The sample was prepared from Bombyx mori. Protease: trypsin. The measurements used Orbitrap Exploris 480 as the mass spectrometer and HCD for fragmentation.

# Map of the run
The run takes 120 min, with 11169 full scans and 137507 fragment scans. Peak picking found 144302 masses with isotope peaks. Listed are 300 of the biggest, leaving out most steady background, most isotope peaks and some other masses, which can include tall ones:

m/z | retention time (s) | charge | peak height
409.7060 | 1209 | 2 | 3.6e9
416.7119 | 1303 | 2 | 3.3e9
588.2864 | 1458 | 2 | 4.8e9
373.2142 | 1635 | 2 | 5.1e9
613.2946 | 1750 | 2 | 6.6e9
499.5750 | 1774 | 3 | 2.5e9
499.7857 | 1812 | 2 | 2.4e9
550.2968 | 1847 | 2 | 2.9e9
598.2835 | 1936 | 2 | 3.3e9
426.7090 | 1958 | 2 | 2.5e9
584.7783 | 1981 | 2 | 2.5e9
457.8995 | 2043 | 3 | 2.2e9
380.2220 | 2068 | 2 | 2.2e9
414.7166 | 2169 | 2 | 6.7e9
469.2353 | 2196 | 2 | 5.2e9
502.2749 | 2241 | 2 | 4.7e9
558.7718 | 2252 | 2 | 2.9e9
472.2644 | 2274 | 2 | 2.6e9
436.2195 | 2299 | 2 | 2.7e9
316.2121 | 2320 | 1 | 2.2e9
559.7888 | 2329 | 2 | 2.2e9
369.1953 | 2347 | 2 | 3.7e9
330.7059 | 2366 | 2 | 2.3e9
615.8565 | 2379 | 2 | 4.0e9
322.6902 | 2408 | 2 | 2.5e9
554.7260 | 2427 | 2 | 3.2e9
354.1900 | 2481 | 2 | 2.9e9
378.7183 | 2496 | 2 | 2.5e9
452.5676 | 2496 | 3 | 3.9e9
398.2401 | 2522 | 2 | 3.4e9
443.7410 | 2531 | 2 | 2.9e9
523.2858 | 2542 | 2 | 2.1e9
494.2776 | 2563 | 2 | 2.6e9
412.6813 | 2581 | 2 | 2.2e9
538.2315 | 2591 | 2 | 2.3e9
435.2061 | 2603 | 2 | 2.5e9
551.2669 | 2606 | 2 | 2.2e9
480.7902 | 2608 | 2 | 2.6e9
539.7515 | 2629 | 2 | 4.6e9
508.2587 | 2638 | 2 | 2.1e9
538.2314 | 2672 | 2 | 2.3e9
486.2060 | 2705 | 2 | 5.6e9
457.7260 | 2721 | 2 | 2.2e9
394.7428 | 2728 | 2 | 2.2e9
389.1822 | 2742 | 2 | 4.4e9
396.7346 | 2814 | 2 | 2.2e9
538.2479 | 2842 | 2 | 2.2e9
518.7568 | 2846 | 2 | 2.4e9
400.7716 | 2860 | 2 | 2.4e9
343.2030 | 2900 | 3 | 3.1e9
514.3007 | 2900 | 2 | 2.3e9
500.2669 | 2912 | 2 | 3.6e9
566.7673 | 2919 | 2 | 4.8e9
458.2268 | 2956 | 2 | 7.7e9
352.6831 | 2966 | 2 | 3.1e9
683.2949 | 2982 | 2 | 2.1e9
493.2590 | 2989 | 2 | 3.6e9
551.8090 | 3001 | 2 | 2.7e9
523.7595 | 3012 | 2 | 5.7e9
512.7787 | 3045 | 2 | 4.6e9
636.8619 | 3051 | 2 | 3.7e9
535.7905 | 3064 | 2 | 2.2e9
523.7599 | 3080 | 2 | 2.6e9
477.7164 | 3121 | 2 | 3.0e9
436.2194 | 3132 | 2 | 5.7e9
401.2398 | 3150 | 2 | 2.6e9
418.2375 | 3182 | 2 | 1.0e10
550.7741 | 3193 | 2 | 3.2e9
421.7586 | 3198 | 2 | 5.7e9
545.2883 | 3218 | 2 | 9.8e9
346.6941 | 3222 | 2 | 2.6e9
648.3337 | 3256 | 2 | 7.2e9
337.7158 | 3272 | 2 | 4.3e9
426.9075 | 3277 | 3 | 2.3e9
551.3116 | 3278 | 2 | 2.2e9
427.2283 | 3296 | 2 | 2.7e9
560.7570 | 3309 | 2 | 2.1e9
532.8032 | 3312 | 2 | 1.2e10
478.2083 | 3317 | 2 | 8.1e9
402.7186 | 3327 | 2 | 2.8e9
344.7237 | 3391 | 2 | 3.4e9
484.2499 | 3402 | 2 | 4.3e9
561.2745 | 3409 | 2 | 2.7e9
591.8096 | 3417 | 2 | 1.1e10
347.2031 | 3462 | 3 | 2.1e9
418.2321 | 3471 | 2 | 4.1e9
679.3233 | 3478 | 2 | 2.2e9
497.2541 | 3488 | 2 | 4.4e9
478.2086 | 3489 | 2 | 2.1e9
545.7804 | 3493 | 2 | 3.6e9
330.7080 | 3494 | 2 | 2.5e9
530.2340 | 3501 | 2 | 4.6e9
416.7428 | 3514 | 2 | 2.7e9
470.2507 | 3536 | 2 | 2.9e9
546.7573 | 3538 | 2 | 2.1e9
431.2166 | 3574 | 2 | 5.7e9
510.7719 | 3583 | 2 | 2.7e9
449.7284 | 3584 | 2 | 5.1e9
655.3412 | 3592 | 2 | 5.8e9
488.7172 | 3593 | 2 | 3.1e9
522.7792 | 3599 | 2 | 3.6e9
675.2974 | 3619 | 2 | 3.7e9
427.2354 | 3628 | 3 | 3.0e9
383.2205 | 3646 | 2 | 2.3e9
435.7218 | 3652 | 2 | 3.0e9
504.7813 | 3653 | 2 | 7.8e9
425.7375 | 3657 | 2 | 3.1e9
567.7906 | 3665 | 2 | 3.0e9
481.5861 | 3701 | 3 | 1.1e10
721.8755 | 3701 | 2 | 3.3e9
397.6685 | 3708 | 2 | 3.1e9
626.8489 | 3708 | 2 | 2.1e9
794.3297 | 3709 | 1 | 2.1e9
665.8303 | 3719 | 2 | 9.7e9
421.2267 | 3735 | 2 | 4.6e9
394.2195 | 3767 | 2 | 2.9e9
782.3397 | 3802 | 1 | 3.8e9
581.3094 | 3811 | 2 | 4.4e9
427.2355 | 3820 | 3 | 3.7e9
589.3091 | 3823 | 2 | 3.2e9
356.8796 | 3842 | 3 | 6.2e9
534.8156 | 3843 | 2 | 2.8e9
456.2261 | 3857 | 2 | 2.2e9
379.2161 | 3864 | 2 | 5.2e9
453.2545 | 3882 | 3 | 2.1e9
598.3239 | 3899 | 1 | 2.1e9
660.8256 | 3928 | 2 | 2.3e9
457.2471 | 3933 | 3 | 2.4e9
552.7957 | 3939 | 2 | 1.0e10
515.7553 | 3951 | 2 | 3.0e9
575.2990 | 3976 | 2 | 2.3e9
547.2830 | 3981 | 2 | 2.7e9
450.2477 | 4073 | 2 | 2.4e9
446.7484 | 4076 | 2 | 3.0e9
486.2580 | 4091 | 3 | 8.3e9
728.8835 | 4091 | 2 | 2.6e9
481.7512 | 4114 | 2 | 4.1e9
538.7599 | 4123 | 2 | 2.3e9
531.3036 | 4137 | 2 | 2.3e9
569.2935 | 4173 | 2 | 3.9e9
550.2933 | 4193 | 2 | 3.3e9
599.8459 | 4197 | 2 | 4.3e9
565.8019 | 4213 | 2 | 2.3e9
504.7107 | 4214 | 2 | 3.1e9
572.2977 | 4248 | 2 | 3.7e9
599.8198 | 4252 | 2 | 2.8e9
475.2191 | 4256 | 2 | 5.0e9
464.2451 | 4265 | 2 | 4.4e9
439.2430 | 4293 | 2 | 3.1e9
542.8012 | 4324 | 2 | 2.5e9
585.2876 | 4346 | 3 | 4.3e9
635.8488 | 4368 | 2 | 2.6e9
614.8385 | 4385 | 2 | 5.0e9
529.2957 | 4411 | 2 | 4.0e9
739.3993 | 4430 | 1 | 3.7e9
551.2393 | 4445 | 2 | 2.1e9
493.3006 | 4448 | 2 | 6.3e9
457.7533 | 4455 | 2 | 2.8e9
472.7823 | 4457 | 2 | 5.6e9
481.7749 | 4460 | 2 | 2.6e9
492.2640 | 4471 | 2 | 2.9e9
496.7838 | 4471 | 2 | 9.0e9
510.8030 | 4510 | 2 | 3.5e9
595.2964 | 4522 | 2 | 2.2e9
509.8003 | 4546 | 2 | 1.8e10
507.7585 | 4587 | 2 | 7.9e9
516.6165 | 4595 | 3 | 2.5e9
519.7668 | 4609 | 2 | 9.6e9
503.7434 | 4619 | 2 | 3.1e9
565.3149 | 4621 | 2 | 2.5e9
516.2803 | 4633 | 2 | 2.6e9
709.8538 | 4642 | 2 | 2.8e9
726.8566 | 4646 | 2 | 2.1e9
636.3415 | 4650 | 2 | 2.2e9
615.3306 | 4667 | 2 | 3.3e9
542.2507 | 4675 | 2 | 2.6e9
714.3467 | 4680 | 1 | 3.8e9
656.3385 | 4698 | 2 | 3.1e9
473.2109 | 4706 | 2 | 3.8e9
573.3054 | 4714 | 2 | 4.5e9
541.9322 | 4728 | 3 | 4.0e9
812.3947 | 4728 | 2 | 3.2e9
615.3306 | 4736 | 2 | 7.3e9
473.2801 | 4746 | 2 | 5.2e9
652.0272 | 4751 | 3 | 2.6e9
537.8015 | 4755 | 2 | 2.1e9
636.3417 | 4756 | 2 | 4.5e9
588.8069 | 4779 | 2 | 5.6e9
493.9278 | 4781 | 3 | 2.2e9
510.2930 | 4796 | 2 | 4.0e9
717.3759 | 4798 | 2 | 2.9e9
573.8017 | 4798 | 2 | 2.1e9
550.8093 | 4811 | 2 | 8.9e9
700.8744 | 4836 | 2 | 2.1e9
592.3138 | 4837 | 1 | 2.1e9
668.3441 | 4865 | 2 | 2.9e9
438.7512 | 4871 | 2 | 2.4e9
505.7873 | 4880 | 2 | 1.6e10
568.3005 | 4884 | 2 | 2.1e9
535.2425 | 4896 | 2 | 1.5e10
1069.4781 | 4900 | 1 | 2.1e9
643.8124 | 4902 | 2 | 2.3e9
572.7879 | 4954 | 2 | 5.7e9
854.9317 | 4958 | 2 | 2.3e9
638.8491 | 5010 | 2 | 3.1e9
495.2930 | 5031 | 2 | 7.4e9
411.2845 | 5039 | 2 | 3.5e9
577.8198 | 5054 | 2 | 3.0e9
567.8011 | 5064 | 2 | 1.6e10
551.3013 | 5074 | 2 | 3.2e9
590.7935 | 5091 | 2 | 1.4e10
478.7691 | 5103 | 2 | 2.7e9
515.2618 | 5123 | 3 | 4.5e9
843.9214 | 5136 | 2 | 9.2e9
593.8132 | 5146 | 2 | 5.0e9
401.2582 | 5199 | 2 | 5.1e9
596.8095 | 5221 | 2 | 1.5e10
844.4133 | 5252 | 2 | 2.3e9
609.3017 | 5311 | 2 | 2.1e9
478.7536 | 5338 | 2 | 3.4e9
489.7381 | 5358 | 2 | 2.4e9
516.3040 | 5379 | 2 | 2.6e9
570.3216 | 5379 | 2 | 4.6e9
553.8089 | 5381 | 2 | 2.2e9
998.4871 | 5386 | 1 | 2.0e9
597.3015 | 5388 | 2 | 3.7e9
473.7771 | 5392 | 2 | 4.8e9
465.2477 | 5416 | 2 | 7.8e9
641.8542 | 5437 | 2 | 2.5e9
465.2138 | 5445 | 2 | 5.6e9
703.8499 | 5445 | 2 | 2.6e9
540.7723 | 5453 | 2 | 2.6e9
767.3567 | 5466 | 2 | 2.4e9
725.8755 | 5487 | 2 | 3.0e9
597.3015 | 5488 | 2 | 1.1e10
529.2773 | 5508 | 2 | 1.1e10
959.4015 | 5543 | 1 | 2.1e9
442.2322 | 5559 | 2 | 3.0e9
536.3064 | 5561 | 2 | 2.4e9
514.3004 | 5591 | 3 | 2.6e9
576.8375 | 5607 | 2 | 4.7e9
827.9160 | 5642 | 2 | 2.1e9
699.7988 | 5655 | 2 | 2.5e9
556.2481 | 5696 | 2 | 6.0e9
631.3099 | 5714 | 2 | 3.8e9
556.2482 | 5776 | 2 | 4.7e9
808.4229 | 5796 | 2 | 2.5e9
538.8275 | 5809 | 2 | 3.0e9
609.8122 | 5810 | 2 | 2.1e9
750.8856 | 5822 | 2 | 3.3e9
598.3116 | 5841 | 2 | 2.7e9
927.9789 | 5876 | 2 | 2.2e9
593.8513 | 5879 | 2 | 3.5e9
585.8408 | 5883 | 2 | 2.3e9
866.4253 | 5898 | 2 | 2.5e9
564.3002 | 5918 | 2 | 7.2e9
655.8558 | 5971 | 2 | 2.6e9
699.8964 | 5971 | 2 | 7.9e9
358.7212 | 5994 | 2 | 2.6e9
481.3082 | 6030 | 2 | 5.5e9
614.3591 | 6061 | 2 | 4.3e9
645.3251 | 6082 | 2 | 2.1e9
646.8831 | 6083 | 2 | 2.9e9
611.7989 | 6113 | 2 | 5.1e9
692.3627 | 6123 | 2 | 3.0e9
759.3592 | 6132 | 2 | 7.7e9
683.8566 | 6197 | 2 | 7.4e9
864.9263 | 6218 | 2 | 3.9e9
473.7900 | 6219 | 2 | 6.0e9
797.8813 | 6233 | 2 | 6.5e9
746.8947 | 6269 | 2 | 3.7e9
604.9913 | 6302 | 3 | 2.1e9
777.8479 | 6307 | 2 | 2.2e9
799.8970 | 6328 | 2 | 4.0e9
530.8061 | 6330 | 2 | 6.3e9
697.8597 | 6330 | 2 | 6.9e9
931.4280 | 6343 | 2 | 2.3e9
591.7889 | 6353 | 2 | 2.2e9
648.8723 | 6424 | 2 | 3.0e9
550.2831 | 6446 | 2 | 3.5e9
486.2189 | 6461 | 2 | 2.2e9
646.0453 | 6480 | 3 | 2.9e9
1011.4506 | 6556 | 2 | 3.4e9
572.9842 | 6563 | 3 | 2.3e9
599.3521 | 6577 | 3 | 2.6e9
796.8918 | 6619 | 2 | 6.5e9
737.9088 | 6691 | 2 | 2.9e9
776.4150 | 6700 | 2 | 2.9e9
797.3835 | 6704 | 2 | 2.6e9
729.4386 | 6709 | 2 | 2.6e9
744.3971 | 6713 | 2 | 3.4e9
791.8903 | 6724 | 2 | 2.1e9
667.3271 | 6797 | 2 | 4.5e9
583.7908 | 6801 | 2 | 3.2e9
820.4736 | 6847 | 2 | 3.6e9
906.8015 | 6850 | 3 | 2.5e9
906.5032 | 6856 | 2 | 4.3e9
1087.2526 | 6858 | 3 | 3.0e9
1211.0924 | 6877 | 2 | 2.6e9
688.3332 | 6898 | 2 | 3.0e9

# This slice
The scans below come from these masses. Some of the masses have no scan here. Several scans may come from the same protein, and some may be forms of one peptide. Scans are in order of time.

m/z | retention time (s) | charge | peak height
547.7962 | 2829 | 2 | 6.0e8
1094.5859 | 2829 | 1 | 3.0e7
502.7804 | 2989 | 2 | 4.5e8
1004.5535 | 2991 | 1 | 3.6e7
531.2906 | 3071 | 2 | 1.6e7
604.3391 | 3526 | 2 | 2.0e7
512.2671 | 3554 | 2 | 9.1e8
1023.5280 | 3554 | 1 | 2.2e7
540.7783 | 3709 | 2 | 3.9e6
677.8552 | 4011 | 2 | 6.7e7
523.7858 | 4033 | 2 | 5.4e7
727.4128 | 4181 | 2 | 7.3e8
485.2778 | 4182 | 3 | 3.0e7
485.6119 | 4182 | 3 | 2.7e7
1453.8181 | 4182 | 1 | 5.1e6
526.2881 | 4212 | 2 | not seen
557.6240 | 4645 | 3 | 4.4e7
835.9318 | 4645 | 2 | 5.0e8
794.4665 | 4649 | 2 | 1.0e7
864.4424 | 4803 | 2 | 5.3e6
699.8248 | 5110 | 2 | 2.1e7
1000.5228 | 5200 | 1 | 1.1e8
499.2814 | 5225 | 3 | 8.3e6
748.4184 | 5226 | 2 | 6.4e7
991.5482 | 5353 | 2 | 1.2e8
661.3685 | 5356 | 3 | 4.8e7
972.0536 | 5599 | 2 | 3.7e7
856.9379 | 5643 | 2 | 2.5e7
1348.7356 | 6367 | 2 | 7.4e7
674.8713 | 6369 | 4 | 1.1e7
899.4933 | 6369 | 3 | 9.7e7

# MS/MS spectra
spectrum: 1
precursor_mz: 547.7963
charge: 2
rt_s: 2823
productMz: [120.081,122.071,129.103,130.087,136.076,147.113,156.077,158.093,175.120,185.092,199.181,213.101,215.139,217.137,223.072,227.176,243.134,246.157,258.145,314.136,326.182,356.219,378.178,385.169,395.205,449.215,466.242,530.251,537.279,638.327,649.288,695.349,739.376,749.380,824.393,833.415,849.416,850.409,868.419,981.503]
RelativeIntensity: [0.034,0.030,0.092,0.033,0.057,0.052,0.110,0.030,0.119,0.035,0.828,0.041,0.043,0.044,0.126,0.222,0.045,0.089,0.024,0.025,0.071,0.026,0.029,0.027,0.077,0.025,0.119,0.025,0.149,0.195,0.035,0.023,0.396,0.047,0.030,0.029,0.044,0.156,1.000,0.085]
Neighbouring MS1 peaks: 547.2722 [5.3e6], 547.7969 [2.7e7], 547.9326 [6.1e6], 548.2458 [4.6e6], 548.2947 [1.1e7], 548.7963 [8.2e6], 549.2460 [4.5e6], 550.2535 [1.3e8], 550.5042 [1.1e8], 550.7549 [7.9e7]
Possible sequences:
1. LIETTAAGYR (confident, 99%)
From: Putative cuticle protein (BmorCPR68, C0H6R0)
Fragment ions:
y1 175.120
y3 395.205
y4 466.242
y5 537.279
y6 638.327
y7 739.376
y8 868.419
y9 981.503
b2 227.176
b3 356.219
y1-NH3 158.093
y3-NH3 378.178
y4-NH3 449.215
y8-H2O 850.409
a2 199.181
internal IE-CO 215.139
internal IE 243.134
immonium Y 136.076

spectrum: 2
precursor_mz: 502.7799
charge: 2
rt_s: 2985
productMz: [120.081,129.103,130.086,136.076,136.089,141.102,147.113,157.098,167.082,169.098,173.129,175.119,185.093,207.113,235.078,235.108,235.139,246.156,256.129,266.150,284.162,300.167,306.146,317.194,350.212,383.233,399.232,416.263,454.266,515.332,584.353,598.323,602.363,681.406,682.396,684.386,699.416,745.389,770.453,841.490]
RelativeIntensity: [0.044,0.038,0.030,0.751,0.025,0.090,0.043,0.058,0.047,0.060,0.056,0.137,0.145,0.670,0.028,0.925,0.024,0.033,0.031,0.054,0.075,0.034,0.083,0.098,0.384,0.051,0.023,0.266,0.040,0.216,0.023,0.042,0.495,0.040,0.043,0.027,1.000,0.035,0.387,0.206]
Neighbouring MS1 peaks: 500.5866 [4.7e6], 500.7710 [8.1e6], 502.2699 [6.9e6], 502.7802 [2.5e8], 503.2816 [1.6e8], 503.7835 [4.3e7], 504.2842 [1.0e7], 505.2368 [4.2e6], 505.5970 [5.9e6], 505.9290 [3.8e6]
Possible sequences:
1. YAAPSVVAAR (confident, 99%)
From: Putative cuticle protein (BmorCPR68, C0H6R0)
Fragment ions:
y1 175.119
y2 246.156
y3 317.194
y4 416.263
y5 515.332
y6 602.363
y7 699.416
y7++ 350.212
y8 770.453
y9 841.490
b2 235.108
b3 306.146
y3-NH3 300.167
y4-NH3 399.232
y6-H2O 584.353
y7-H2O 681.406
y7-NH3 682.396
a2 207.113
internal AP-CO 141.102
internal PS-CO 157.098
internal PS-H2O 167.082
internal AP 169.098
internal PS 185.093
internal APS 256.129
internal PSV-H2O 266.150
internal PSV 284.162
internal PSVVA 454.266
immonium Y 136.076

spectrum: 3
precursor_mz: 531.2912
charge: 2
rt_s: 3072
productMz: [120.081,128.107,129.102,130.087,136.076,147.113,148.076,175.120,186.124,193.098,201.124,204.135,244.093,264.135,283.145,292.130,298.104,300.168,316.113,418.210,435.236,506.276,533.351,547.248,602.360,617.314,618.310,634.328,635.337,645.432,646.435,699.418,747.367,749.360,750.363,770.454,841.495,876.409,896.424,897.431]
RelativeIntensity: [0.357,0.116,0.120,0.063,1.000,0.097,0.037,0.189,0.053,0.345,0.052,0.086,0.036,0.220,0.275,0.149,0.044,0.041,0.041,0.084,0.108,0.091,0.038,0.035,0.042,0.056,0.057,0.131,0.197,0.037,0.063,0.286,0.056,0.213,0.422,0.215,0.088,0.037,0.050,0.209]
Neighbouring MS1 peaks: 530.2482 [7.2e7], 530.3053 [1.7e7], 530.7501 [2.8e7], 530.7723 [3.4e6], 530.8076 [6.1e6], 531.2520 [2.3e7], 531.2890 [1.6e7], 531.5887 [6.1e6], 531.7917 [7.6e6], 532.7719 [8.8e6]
Compared with scan 2, this peptide measures about 57.02 Da heavier. Recurring here: scan 2's y1, y6, y7, y8 and y9. Shifted by that mass: scan 2's b2 to 292.130.
Possible sequences:
1. (+57.02)-YAAPSVVAAR (fairly confident, 85%)
From: Putative cuticle protein (BmorCPR68, C0H6R0)
Fragment ions:
y1 175.120
y6 602.360
y7 699.418
y8 770.454
y9 841.495
b2 292.130
b5 547.248
y3-NH3 300.168
a1 193.098
a2 264.135
immonium Y 136.076

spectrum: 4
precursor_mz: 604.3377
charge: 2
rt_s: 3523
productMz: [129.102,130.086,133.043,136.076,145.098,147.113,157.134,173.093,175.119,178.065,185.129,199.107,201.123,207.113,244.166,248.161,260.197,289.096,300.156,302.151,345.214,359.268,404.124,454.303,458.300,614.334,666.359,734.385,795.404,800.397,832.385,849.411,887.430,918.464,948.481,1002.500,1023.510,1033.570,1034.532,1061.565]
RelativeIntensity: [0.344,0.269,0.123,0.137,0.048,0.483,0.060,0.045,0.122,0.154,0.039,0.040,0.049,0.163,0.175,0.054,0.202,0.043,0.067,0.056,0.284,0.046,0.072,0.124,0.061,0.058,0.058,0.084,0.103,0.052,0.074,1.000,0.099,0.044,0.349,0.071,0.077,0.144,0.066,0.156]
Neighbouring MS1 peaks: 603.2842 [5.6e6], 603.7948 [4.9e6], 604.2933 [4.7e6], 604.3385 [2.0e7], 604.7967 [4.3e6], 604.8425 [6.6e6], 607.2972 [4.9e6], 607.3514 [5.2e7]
Possible sequences:
1. RVVSYEDVLK (fairly confident, 90%)
From: Rhodanese domain-containing protein (A0A8R1WN11)
Fragment ions:
y1 147.113
y2 260.197
y3 359.268
b6 734.385
b7 849.411
b8 948.481
b9 1061.565
y1-H2O 129.102
y1-NH3 130.086
b7-NH3 832.385
a9 1033.570
immonium Y 136.076
Likely interfering peptide: LADIESEFKR [z=2] - y1 175.119, b2 185.129, b3 300.156, y5 666.359, y6 795.404, y8 1023.510

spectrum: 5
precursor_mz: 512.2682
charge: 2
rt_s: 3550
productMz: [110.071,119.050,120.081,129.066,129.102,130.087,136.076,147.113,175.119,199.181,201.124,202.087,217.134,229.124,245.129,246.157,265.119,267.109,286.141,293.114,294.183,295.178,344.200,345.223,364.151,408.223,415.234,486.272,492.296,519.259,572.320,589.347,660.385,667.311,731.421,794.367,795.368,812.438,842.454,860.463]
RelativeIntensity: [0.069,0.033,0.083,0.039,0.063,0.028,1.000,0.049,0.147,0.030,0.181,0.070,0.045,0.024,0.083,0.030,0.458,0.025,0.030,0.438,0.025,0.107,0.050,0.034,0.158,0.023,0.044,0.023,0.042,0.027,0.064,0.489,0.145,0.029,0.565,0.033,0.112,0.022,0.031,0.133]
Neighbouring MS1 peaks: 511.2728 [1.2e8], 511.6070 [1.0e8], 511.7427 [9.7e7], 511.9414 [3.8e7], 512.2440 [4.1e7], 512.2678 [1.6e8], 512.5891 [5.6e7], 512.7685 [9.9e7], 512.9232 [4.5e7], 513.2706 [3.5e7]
Possible sequences:
1. YEAAPFVAR (confident, 99%)
From: Putative cuticle protein (BmorCPR68, C0H6R0)
Fragment ions:
y1 175.119
y2 246.157
y3 345.223
y4 492.296
y5 589.347
y5++ 295.178
y6 660.385
y7 731.421
y8 860.463
b2 293.114
b3 364.151
y5-NH3 572.320
y8-H2O 842.454
a2 265.119
internal PF-CO 217.134
internal PF 245.129
internal PFV 344.200
internal APFV 415.234
immonium F 120.081
immonium Y 136.076

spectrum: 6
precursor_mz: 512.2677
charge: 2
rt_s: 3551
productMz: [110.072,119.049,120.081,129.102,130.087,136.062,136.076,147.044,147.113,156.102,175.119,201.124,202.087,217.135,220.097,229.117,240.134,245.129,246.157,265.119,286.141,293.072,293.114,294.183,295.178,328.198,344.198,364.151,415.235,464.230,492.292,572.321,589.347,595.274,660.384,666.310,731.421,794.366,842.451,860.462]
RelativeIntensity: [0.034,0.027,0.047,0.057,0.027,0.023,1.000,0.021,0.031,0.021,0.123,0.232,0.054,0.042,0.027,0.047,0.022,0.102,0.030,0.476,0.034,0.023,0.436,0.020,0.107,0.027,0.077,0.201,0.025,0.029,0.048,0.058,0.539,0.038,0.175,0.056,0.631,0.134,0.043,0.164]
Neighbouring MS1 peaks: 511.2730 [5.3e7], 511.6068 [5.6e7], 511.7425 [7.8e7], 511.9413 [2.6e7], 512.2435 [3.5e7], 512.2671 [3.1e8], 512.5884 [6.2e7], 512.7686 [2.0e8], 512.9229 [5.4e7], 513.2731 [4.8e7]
Same precursor as scan 5 and at about the same time. Shared peaks include that scan's y1, y2, y4, y5, y5++, y6, y7 and y8.
Possible sequences:
1. YEAAPFVAR (confident, 99%)
From: Putative cuticle protein (BmorCPR68, C0H6R0)
Fragment ions:
y1 175.119
y2 246.157
y4 492.292
y5 589.347
y5++ 295.178
y6 660.384
y7 731.421
y8 860.462
b2 293.114
b3 364.151
y3-NH3 328.198
y5-NH3 572.321
y8-H2O 842.451
a2 265.119
internal PF-CO 217.135
internal AAP 240.134
internal PF 245.129
internal PFV 344.198
internal APFV 415.235
immonium F 120.081
immonium Y 136.076

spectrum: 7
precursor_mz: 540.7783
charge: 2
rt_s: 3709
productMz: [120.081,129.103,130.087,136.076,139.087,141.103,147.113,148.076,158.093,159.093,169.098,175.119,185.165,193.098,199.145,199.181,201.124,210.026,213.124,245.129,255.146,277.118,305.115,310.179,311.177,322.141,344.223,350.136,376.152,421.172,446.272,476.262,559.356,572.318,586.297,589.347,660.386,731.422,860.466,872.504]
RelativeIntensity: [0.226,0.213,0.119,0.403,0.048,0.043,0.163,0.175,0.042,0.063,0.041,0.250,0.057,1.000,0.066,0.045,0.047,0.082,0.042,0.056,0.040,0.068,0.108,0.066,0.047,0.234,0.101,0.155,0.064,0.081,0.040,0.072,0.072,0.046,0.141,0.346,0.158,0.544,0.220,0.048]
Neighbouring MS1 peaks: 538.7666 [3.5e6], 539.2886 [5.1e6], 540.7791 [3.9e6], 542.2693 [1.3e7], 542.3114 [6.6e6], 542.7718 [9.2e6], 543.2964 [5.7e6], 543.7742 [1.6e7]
Compared with scan 5, the neutral mass is about 57.02 Da heavier. The peaks in common include scan 5's y1, y5, y6, y7 and y8. Moved by the same mass: scan 5's b2 to 350.136, b3 to 421.172.
Possible sequences:
1. (+57.02)-YEAAPFVAR (fairly confident, 85%)
From: Putative cuticle protein (BmorCPR68, C0H6R0)
Fragment ions:
y1 175.119
y5 589.347
y6 660.386
y7 731.422
y8 860.466
b2 350.136
b3 421.172
y1-NH3 158.093
y5-NH3 572.318
a1 193.098
a2 322.141
internal AP-CO 141.103
internal AP 169.098
internal PF 245.129
immonium F 120.081
immonium Y 136.076

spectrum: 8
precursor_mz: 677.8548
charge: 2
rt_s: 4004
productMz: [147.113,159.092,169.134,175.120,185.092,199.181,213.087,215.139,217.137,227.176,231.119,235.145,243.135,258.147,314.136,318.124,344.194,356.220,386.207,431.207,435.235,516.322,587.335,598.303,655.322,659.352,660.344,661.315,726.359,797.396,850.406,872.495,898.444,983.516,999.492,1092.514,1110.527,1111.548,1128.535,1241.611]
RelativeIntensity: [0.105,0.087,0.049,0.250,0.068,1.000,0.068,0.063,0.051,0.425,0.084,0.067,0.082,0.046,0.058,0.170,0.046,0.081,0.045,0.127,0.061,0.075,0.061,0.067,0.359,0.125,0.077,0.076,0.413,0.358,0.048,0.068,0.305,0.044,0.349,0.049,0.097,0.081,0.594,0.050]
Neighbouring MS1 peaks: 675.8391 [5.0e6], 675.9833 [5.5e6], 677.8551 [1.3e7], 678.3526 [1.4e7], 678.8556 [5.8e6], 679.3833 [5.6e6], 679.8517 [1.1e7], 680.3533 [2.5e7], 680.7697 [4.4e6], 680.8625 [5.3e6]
Compared with scan 1, the neutral mass is about 260.12 Da heavier. Recurring here: that scan's b2 and b3. Moved by the same mass: scan 1's y1 to 435.235 (y3 here), y3 to 655.322 (y5 here), y4 to 726.359 (y6 here), y5 to 797.396 (y7 here), y6 to 898.444 (y8 here).
Possible sequences:
1. LIETTAAGYRYP (confident, 99%)
From: Putative cuticle protein (BmorCPR68, C0H6R0)
Fragment ions:
y3 435.235
y4 598.303
y5 655.322
y6 726.359
y7 797.396
y8 898.444
y9 999.492
y10 1128.535
y11 1241.611
b2 227.176
b3 356.220
y10-H2O 1110.527
a2 199.181
internal IE-CO 215.139
internal IE 243.135

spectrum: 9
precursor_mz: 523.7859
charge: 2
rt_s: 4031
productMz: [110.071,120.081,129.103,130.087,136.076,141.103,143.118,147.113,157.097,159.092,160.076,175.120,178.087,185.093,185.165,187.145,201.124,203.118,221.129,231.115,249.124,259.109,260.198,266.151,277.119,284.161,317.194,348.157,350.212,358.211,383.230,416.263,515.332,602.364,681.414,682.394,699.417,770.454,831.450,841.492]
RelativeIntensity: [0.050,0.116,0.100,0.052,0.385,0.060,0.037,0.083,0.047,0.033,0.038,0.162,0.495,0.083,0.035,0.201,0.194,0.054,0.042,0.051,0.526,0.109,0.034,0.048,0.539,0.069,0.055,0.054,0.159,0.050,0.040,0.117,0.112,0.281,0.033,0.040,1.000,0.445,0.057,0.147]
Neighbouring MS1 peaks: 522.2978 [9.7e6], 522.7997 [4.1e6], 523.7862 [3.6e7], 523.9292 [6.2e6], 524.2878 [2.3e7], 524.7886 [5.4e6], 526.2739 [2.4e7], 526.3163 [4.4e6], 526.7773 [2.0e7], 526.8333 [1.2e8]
Against scan 3, this peptide measures about 15.01 Da lighter. Shared peaks include that scan's y1, y6, y7, y8 and y9. Shifted by that mass: that scan's b2 to 277.119.
Possible sequences:
1. (+42.01)-YAAPSVVAAR (leaning, 80%)
From: Putative cuticle protein (BmorCPR68, C0H6R0), if the peptide is right
Fragment ions:
y1 175.120
y3 317.194
y4 416.263
y5 515.332
y6 602.364
y7 699.417
y7++ 350.212
y8 770.454
y9 841.492
b2 277.119
b3 348.157
y7-NH3 682.394
b2-H2O 259.109
a1 178.087
a2 249.124
internal PS-CO 157.097
internal PS 185.093
internal PSV-H2O 266.151
internal PSV 284.161
internal PSVV 383.230
immonium Y 136.076

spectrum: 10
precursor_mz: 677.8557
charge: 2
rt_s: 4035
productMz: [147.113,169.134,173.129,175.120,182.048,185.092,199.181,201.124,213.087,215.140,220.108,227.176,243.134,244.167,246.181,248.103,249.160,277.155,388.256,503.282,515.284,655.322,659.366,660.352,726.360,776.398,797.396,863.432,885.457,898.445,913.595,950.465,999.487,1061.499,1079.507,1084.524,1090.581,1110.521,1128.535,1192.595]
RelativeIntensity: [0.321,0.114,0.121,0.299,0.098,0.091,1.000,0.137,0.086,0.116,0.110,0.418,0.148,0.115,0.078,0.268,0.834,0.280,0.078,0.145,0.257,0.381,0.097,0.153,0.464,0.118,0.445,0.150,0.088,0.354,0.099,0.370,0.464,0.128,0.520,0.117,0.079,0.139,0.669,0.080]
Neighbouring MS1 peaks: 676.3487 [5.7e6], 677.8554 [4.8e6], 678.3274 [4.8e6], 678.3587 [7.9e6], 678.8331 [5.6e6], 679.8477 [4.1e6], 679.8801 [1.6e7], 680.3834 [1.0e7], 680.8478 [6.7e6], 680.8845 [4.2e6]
Same precursor as scan 8. Shared peaks include that scan's b2, y5, y6, y7, y8, y9 and y10.
Possible sequences:
1. LIETTAAGYRYP (confident, 99%)
From: Putative cuticle protein (BmorCPR68, C0H6R0)
Fragment ions:
y5 655.322
y6 726.360
y7 797.396
y8 898.445
y9 999.487
y10 1128.535
b2 227.176
y10-H2O 1110.521
a2 199.181
internal IE-CO 215.140
internal IE 243.134
Likely interfering peptide: YLESSC(+57.02)LDQLK [z=2] - y1 147.113, b2 277.155, y3 388.256, y4 503.282, y6 776.398, y7 863.432, y8 950.465, y9 1079.507, y10 1192.595

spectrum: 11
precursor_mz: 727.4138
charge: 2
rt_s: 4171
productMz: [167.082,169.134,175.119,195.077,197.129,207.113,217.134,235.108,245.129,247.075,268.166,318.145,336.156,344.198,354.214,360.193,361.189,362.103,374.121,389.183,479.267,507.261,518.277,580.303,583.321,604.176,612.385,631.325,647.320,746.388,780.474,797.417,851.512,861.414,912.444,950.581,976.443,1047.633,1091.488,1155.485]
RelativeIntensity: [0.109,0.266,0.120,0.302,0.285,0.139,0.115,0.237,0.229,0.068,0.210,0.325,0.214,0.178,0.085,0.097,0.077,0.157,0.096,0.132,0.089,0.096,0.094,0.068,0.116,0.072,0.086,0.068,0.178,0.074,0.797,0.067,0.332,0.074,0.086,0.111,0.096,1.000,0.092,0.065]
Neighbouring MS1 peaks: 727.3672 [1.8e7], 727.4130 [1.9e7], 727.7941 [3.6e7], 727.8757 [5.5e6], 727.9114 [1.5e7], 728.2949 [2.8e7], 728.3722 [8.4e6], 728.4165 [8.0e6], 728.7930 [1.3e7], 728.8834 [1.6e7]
Possible sequences:
1. YATAPVAPAPVVAAR (confident, 99%)
From: Putative cuticle protein (BmorCPR68, C0H6R0)
Fragment ions:
y1 175.119
y6 612.385
y8 780.474
y9 851.512
y10 950.581
y11 1047.633
b2 235.108
b3 336.156
b3-H2O 318.145
b4-H2O 389.183
a2 207.113
internal PV-CO 169.134
internal PV 197.129
internal APV 268.166

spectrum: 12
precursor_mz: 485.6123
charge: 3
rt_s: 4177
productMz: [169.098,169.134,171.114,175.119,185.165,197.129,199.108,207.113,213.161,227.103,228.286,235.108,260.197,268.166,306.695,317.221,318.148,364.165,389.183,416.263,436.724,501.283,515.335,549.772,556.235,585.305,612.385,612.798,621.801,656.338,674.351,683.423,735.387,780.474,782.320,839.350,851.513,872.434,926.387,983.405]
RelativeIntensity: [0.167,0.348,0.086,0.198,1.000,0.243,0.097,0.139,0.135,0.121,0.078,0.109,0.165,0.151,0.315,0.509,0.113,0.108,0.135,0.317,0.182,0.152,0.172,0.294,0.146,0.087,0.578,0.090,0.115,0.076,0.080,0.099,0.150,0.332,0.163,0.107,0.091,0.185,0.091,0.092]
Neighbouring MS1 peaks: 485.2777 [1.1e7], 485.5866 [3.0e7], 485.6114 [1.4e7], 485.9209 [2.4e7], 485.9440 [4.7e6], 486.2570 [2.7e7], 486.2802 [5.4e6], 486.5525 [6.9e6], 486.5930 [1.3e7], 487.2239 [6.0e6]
Possible sequences:
1. YATAPVAPAPVVAAR isolated at M+1 (confident, 99%)
From: Putative cuticle protein (BmorCPR68, C0H6R0)
Fragment ions:
y1 175.119
y4 416.263
y5 515.335
y6 612.385
y6++ 306.695
y7 683.423
y8 780.474
y9 851.513
b2 235.108
b7 674.351
b3-H2O 318.148
b4-H2O 389.183
b6-H2O 585.305
b7-H2O 656.338
a2 207.113
internal APV 268.166

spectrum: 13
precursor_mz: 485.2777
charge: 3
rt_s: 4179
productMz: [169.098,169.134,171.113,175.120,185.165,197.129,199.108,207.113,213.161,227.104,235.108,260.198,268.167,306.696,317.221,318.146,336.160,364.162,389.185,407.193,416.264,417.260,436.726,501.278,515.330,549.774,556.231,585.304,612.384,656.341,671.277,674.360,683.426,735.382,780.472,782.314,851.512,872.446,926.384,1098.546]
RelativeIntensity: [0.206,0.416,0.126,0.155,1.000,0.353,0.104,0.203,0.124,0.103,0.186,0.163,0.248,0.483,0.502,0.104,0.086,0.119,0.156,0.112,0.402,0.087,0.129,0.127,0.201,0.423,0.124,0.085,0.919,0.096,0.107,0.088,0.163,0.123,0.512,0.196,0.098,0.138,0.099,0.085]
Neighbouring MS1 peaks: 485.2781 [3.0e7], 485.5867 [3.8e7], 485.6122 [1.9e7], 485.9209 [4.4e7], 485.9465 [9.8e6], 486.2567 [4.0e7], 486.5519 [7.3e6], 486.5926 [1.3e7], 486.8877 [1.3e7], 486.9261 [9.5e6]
Same neutral mass as scan 11, in a different charge state and at about the same time. The peaks in common include scan 11's b2, b3, y1, y6, y8 and y9.
Possible sequences:
1. YATAPVAPAPVVAAR (confident, 99%)
From: Putative cuticle protein (BmorCPR68, C0H6R0)
Fragment ions:
y1 175.120
y4 416.264
y5 515.330
y6 612.384
y6++ 306.696
y7 683.426
y8 780.472
y9 851.512
b2 235.108
b3 336.160
b4 407.193
b7 674.360
b3-H2O 318.146
b4-H2O 389.185
b6-H2O 585.304
b7-H2O 656.341
a2 207.113
internal AP 169.098
internal PV-CO 169.134
internal VA 171.113
internal PV 197.129
internal APV 268.167

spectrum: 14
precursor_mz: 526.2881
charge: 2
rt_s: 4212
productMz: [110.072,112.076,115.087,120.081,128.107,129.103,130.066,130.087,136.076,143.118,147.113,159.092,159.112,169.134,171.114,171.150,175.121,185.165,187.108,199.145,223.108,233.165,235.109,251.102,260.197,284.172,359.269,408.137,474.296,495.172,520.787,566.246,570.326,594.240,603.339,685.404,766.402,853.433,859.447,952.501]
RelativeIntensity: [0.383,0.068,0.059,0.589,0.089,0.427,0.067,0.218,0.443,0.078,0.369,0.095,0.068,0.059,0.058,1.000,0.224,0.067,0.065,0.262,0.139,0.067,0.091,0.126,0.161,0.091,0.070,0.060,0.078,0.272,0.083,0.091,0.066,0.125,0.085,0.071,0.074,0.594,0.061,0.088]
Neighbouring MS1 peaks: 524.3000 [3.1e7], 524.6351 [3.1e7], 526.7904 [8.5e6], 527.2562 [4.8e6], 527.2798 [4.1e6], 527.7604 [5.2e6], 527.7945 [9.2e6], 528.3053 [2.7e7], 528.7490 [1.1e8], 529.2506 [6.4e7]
Compared with scan 4, this peptide measures about 156.10 Da lighter. The peaks in common include that scan's y1, y2 and y3.
Possible sequences:
1. VVSYEDVLK (confident, 99%)
From: Rhodanese domain-containing protein (A0A8R1WN11)
Fragment ions:
y1 147.113
y2 260.197
y3 359.269
y4 474.296
y5 603.339
y6 766.402
y7 853.433
y8 952.501
b2 199.145
y1-H2O 129.103
y1-NH3 130.087
a2 171.150
internal VS-CO 159.112
internal VS 187.108
internal SY-CO 223.108
internal SY 251.102
internal SYED 495.172
immonium Y 136.076

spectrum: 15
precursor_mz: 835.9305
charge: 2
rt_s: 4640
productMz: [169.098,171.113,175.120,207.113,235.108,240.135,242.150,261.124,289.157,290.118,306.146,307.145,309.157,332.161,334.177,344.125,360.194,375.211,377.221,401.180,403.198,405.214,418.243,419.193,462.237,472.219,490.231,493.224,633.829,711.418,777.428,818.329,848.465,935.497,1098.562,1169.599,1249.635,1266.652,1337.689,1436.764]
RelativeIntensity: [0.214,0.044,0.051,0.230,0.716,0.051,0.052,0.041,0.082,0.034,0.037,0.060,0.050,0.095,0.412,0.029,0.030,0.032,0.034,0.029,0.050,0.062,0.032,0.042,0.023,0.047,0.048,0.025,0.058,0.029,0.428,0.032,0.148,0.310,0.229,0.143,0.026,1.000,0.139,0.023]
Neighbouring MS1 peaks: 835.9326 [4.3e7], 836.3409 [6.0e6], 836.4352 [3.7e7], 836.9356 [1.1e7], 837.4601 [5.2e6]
Possible sequences:
1. YAVAPAYSAPYVTAAR (confident, 99%)
From: Putative cuticle protein (BmorCPR68, C0H6R0)
Fragment ions:
y1 175.120
y4 418.243
y7 777.428
y8 848.465
y9 935.497
y10 1098.562
y11 1169.599
y12 1266.652
y12++ 633.829
y13 1337.689
y14 1436.764
b2 235.108
b3 334.177
b4 405.214
y12-NH3 1249.635
a2 207.113
a4 377.221
internal AP 169.098
internal AV 171.113
internal APA 240.135
internal AVA 242.150
internal PY 261.124
internal PAY 332.161
internal PYV 360.194
internal APAY 403.198
internal PAYS 419.193
internal PAYSA 490.231

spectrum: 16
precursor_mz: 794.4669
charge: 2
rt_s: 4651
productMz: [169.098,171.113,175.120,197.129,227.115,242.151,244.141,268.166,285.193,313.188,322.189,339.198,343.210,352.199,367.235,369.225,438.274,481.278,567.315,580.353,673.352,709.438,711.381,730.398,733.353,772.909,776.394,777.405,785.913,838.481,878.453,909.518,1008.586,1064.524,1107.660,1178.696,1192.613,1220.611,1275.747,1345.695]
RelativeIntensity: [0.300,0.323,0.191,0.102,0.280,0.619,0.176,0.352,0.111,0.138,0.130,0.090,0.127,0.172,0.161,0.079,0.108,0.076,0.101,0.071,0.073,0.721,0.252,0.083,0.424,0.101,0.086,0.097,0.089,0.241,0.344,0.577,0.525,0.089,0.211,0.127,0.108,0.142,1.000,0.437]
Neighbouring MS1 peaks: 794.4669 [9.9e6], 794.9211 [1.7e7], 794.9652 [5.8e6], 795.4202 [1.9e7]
Possible sequences:
1. VAAAPAVVAEPAVVPAR (confident, 99%)
From: Putative cuticle protein (BmorCPR68, C0H6R0)
Fragment ions:
y1 175.120
y3 343.210
y7 709.438
y8 838.481
y9 909.518
y10 1008.586
y11 1107.660
y12 1178.696
y13 1275.747
b2 171.113
b3 242.151
b4 313.188
b6 481.278
b7 580.353
a4 285.193
internal AP 169.098
internal VP 197.129
internal PAV 268.166
internal PAVV 367.235
internal PAVVA 438.274
internal PAVVAE 567.315

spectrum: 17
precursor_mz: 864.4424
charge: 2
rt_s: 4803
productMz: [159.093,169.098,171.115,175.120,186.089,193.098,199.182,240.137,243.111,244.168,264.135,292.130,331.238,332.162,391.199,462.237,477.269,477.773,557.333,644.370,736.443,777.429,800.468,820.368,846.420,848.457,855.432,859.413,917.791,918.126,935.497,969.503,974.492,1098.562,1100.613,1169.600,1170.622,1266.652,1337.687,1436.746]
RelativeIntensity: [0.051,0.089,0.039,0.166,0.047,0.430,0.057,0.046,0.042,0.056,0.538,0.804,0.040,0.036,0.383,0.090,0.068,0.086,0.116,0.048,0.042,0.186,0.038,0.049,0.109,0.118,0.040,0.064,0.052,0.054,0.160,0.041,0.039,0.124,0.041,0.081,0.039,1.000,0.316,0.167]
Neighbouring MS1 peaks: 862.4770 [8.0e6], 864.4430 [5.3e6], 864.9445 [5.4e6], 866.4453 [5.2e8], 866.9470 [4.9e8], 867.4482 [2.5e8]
Relative to scan 15, this peptide measures about 57.02 Da heavier. Recurring here: scan 15's y1, y7, y9, y10, y11, y12, y13 and y14. Moved by the same mass: scan 15's b2 to 292.130, b3 to 391.199, b4 to 462.237.
Possible sequences:
1. (+57.02)-YAVAPAYSAPYVTAAR (leaning, 70%)
From: Putative cuticle protein (BmorCPR68, C0H6R0), if the peptide is right
Fragment ions:
y1 175.120
y7 777.429
y9 935.497
y10 1098.562
y11 1169.600
y12 1266.652
y13 1337.687
y14 1436.746
b2 292.130
b3 391.199
b4 462.237
a1 193.098
a2 264.135
prec-H2O++ 855.432
internal AP 169.098
internal AV 171.115
internal APA 240.137
internal PAY 332.162

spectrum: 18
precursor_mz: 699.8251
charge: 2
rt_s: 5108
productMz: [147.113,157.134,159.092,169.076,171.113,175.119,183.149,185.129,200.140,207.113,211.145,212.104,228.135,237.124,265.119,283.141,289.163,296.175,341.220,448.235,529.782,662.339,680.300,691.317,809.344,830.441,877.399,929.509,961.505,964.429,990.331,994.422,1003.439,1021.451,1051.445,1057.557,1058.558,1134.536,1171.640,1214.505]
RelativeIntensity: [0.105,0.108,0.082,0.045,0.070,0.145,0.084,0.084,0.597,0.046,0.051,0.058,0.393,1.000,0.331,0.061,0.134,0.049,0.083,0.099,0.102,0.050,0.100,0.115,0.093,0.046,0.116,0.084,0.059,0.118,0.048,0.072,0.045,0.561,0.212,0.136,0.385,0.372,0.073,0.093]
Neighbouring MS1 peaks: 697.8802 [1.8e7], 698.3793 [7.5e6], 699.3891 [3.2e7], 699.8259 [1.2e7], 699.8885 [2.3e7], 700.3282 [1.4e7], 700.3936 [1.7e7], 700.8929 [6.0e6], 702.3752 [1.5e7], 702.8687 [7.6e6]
Possible sequences:
1. TYLGSWNEWSR (confident, 99%)
From: Rhodanese domain-containing protein (A0A8R1WN11)
Fragment ions:
y1 175.119
y3 448.235
y5 691.317
y6 877.399
y7 964.429
y8 1021.451
y9 1134.536
b2 265.119
y8-H2O 1003.439
a2 237.124
internal LG 171.113
immonium W 159.092

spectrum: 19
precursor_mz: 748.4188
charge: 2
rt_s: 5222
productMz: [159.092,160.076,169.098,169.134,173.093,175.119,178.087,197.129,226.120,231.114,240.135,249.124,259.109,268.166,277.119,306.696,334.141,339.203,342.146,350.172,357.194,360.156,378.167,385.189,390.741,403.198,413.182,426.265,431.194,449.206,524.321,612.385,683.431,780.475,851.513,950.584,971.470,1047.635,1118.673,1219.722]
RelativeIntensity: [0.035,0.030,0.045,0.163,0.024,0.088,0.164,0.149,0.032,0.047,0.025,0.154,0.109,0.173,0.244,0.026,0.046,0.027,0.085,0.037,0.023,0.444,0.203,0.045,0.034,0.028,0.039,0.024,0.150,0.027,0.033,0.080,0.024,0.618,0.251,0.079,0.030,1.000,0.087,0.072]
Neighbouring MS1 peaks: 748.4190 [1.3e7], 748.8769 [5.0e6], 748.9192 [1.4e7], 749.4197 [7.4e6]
Compared with scan 11, this peptide measures about 42.01 Da heavier. Shared peaks include that scan's y1, y6, y8, y9, y10 and y11. Moved by the same mass: that scan's b2 to 277.119, b3 to 378.167.
Possible sequences:
1. (+42.01)-YATAPVAPAPVVAAR (fairly confident, 85%)
From: Putative cuticle protein (BmorCPR68, C0H6R0)
Fragment ions:
y1 175.119
y6 612.385
y8 780.475
y8++ 390.741
y9 851.513
y9++ 426.265
y10 950.584
y11 1047.635
y11++ 524.321
y12 1118.673
y13 1219.722
b2 277.119
b3 378.167
b4 449.206
b2-H2O 259.109
b3-H2O 360.156
b4-H2O 431.194
a1 178.087
a2 249.124
a3 350.172
internal AP 169.098
internal PV-CO 169.134
internal AT 173.093
internal PV 197.129
internal APA 240.135
internal APV 268.166
internal APVA 339.203

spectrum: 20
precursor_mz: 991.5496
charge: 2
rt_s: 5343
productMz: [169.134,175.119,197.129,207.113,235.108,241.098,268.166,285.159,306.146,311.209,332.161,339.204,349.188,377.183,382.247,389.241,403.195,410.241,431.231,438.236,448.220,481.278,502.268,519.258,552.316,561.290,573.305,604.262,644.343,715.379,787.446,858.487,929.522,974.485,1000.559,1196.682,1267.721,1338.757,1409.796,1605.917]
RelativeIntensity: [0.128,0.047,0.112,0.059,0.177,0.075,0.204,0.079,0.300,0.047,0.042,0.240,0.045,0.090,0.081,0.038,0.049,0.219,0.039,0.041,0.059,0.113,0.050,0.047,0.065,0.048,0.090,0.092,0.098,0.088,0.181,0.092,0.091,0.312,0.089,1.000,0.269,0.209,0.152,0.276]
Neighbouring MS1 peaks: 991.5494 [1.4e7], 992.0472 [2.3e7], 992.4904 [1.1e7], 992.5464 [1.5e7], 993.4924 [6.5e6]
Possible sequences:
1. YAAAPVAAAPVAAAPAPIYAR (confident, 99%)
From: Putative cuticle protein (BmorCPR68, C0H6R0)
Fragment ions:
y1 175.119
y7 787.446
y8 858.487
y9 929.522
y10 1000.559
y12 1196.682
y13 1267.721
y14 1338.757
y15 1409.796
y17 1605.917
b2 235.108
b3 306.146
b4 377.183
b6 573.305
b7 644.343
b8 715.379
a2 207.113
a4 349.188
internal PV-CO 169.134
internal PV 197.129
internal APV 268.166
internal AAPV 339.204
internal PVAAA 410.241

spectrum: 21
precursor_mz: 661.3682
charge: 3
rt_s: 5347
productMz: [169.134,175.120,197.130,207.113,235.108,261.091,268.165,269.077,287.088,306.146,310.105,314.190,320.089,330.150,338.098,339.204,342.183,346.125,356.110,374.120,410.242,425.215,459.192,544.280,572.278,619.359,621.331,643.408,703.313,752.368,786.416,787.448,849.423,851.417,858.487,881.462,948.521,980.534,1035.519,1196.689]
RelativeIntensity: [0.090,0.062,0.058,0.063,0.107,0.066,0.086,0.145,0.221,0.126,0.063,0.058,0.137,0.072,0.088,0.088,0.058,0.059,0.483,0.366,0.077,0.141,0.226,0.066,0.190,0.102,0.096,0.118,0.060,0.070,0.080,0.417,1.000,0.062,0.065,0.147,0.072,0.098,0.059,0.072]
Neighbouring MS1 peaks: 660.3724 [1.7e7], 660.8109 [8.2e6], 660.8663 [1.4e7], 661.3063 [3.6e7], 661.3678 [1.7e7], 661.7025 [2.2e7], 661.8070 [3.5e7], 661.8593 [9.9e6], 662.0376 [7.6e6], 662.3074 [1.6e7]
Same neutral mass as scan 20, at another charge and at about the same time. Recurring here: scan 20's b2, b3, y1, y7, y8 and y12.
Possible sequences:
1. YAAAPVAAAPVAAAPAPIYAR (fairly confident, 90%)
From: Putative cuticle protein (BmorCPR68, C0H6R0)
Fragment ions:
y1 175.120
y5 619.359
y7 787.448
y8 858.487
y12 1196.689
b2 235.108
b3 306.146
b9 786.416
a2 207.113

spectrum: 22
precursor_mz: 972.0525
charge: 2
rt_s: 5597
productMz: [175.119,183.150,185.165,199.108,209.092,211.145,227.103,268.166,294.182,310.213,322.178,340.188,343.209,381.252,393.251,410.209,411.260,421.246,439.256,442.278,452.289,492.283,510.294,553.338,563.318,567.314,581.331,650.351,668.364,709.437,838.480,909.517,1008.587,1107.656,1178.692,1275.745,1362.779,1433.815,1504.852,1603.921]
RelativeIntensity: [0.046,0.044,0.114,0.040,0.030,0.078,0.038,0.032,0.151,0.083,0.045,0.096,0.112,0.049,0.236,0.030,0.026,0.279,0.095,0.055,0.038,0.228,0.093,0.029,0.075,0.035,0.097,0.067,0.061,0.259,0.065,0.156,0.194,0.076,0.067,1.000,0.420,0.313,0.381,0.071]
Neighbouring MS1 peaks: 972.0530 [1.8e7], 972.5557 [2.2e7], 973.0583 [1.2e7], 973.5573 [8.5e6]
Possible sequences: unidentified

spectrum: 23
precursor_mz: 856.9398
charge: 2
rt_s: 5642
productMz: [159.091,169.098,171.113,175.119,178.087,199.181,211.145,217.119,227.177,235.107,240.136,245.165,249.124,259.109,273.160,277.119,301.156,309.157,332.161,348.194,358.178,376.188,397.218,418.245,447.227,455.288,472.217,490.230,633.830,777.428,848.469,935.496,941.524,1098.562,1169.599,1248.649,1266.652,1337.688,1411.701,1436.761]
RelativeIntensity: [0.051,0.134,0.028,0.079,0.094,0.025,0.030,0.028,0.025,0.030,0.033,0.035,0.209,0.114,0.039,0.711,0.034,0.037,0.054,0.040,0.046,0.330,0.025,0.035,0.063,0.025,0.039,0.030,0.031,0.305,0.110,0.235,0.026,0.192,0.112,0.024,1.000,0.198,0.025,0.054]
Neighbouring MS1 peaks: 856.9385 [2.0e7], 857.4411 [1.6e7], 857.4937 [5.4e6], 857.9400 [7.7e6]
Against scan 15, the neutral mass is about 42.02 Da heavier. The peaks in common include that scan's y8, y9, y10, y11, y12, y12++, y13 and y14. Moved by the same mass: scan 15's b2 to 277.119, b3 to 376.188, b4 to 447.227.
Possible sequences:
1. (+42.01)-YAVAPAYSAPYVTAAR (leaning, 75%)
From: Putative cuticle protein (BmorCPR68, C0H6R0), if the peptide is right
Fragment ions:
y1 175.119
y4 418.245
y7 777.428
y8 848.469
y9 935.496
y10 1098.562
y11 1169.599
y12 1266.652
y12++ 633.830
y13 1337.688
y14 1436.761
b2 277.119
b3 376.188
b4 447.227
y12-H2O 1248.649
b2-H2O 259.109
b3-H2O 358.178
a1 178.087
a2 249.124
a3 348.194
internal AP 169.098
internal AV 171.113
internal AY 235.107
internal APA 240.136
internal PAY 332.161
internal PAYSA 490.230

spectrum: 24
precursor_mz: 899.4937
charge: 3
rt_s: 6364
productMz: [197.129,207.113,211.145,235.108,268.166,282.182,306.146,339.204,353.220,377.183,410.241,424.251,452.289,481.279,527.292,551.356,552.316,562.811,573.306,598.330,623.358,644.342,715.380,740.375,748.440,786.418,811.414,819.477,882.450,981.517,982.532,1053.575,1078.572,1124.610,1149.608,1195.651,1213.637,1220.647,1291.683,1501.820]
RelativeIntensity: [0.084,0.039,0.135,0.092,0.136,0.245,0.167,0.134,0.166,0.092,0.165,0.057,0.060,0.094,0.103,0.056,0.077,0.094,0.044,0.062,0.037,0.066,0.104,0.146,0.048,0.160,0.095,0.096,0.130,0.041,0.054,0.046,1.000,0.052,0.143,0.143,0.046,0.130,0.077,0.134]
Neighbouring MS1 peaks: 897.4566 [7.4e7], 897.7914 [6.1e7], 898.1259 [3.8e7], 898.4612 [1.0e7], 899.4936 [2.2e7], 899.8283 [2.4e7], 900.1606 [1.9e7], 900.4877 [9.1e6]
Possible sequences:
1. YAAAPVAAAPVAAAPIAAAPVAAPYYAAR (confident, 99%)
From: Putative cuticle protein (BmorCPR68, C0H6R0)
Fragment ions:
y6 740.375
y7 811.414
y8 882.450
y9 981.517
y10 1078.572
y11 1149.608
y12 1220.647
y13 1291.683
y15 1501.820
b2 235.108
b3 306.146
b4 377.183
b6 573.306
b7 644.342
b8 715.380
b9 786.418
b11 982.532
b12 1053.575
b13 1124.610
b14 1195.651
a2 207.113
internal PV 197.129
internal PI 211.145
internal APV 268.166
internal API 282.182
internal AAPV 339.204
internal AAPI 353.220
internal PVAAA 410.241

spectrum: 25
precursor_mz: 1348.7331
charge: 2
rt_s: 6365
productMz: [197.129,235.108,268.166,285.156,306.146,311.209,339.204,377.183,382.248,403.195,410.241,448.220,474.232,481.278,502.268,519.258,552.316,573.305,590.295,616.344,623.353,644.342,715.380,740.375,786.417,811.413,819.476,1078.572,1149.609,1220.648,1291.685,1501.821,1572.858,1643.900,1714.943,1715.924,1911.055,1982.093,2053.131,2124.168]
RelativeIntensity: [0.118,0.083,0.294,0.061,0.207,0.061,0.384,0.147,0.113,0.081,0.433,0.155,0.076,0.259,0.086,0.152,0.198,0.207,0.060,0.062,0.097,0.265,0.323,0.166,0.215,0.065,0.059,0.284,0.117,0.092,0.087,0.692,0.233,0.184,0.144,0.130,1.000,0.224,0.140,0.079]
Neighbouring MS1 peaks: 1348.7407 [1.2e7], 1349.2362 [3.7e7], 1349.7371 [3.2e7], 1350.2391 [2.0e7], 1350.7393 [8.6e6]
Same neutral mass as scan 24, at another charge and at about the same time. The peaks in common include scan 24's b9, y6, y7, y10, y11, y12, y13 and y15.
Possible sequences:
1. YAAAPVAAAPVAAAPIAAAPVAAPYYAAR (confident, 99%)
From: Putative cuticle protein (BmorCPR68, C0H6R0)
Fragment ions:
y6 740.375
y7 811.413
y10 1078.572
y11 1149.609
y12 1220.648
y13 1291.685
y15 1501.821
y16 1572.858
y17 1643.900
y18 1714.943
y20 1911.055
y21 1982.093
y22 2053.131
y23 2124.168
b2 235.108
b3 306.146
b4 377.183
b5 474.232
b6 573.305
b7 644.342
b8 715.380
b9 786.417
a7 616.344
internal PV 197.129
internal APV 268.166
internal AAPV 339.204
internal PVAAA 410.241

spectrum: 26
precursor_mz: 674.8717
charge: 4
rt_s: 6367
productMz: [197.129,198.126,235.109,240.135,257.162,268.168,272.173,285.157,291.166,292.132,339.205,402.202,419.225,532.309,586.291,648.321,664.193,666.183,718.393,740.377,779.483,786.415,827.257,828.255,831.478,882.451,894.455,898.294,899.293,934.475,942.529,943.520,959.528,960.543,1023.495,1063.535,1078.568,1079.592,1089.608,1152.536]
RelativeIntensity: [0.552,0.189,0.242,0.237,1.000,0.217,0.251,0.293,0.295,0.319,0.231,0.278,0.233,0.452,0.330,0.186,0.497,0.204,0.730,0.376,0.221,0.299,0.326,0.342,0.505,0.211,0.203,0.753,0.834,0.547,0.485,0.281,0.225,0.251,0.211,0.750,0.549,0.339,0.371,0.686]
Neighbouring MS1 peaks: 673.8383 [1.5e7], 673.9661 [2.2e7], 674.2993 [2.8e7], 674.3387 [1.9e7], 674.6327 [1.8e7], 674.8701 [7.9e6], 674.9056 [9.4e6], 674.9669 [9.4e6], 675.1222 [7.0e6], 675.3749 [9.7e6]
The same neutral mass as scan 24, at another charge and at about the same time. Recurring here: that scan's b2, b9, y6, y8 and y10.
Possible sequences:
1. YAAAPVAAAPVAAAPIAAAPVAAPYYAAR (tentative, 60%)
From: Putative cuticle protein (BmorCPR68, C0H6R0), if the peptide is right
Fragment ions:
y6 740.377
y8 882.451
y10 1078.568
b2 235.109
b9 786.415

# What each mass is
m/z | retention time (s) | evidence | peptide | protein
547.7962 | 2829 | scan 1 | LIETTAAGYR | BmorCPR68
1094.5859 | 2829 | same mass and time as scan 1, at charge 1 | LIETTAAGYR | BmorCPR68
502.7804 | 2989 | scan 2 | YAAPSVVAAR | BmorCPR68
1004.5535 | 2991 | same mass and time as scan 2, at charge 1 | YAAPSVVAAR | BmorCPR68
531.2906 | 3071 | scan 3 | (+57.02)-YAAPSVVAAR | BmorCPR68
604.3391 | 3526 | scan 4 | RVVSYEDVLK | Rhodanese domain-containing protein (A0A8R1WN11)
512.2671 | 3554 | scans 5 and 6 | YEAAPFVAR | BmorCPR68
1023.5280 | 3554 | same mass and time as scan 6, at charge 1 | YEAAPFVAR | BmorCPR68
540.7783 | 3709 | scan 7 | (+57.02)-YEAAPFVAR | BmorCPR68
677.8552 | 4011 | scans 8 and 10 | LIETTAAGYRYP | BmorCPR68
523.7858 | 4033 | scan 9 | (+42.01)-YAAPSVVAAR (uncertain) | BmorCPR68, if the peptide is right
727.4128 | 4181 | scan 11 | YATAPVAPAPVVAAR | BmorCPR68
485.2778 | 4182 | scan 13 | YATAPVAPAPVVAAR | BmorCPR68
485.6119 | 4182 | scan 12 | YATAPVAPAPVVAAR isolated at M+1 | BmorCPR68
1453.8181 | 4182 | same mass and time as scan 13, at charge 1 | YATAPVAPAPVVAAR | BmorCPR68
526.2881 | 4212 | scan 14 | VVSYEDVLK | Rhodanese domain-containing protein (A0A8R1WN11)
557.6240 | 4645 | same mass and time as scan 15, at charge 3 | YAVAPAYSAPYVTAAR | BmorCPR68
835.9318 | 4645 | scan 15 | YAVAPAYSAPYVTAAR | BmorCPR68
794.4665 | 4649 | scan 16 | VAAAPAVVAEPAVVPAR | BmorCPR68
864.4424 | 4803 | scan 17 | (+57.02)-YAVAPAYSAPYVTAAR (uncertain) | BmorCPR68, if the peptide is right
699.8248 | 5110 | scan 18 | TYLGSWNEWSR | Rhodanese domain-containing protein (A0A8R1WN11)
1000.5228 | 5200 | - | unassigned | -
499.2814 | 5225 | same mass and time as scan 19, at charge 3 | (+42.01)-YATAPVAPAPVVAAR | BmorCPR68
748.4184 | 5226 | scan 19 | (+42.01)-YATAPVAPAPVVAAR | BmorCPR68
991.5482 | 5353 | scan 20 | YAAAPVAAAPVAAAPAPIYAR | BmorCPR68
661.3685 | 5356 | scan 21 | YAAAPVAAAPVAAAPAPIYAR | BmorCPR68
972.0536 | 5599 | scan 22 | unassigned | -
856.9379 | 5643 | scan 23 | (+42.01)-YAVAPAYSAPYVTAAR (uncertain) | BmorCPR68, if the peptide is right
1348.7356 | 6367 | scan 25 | YAAAPVAAAPVAAAPIAAAPVAAPYYAAR | BmorCPR68
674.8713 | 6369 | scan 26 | YAAAPVAAAPVAAAPIAAAPVAAPYYAAR (uncertain) | BmorCPR68, if the peptide is right
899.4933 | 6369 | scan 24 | YAAAPVAAAPVAAAPIAAAPVAAPYYAAR | BmorCPR68

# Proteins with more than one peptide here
- Scans 1, 2, 3, 5, 6, 7, 8, 10, 11, 12, 13, 15, 16, 19, 20, 21, 24 and 25: 9 peptides of Putative cuticle protein (BmorCPR68, C0H6R0). These scans cover residues 111-227 and 305-316 of its 316 residues. Scans 9, 17, 23 and 26 may belong here too.
- Scans 4, 14 and 18: 3 peptides of Rhodanese domain-containing protein (A0A8R1WN11). These scans cover residues 83-92 and 181-191 of its 194 residues.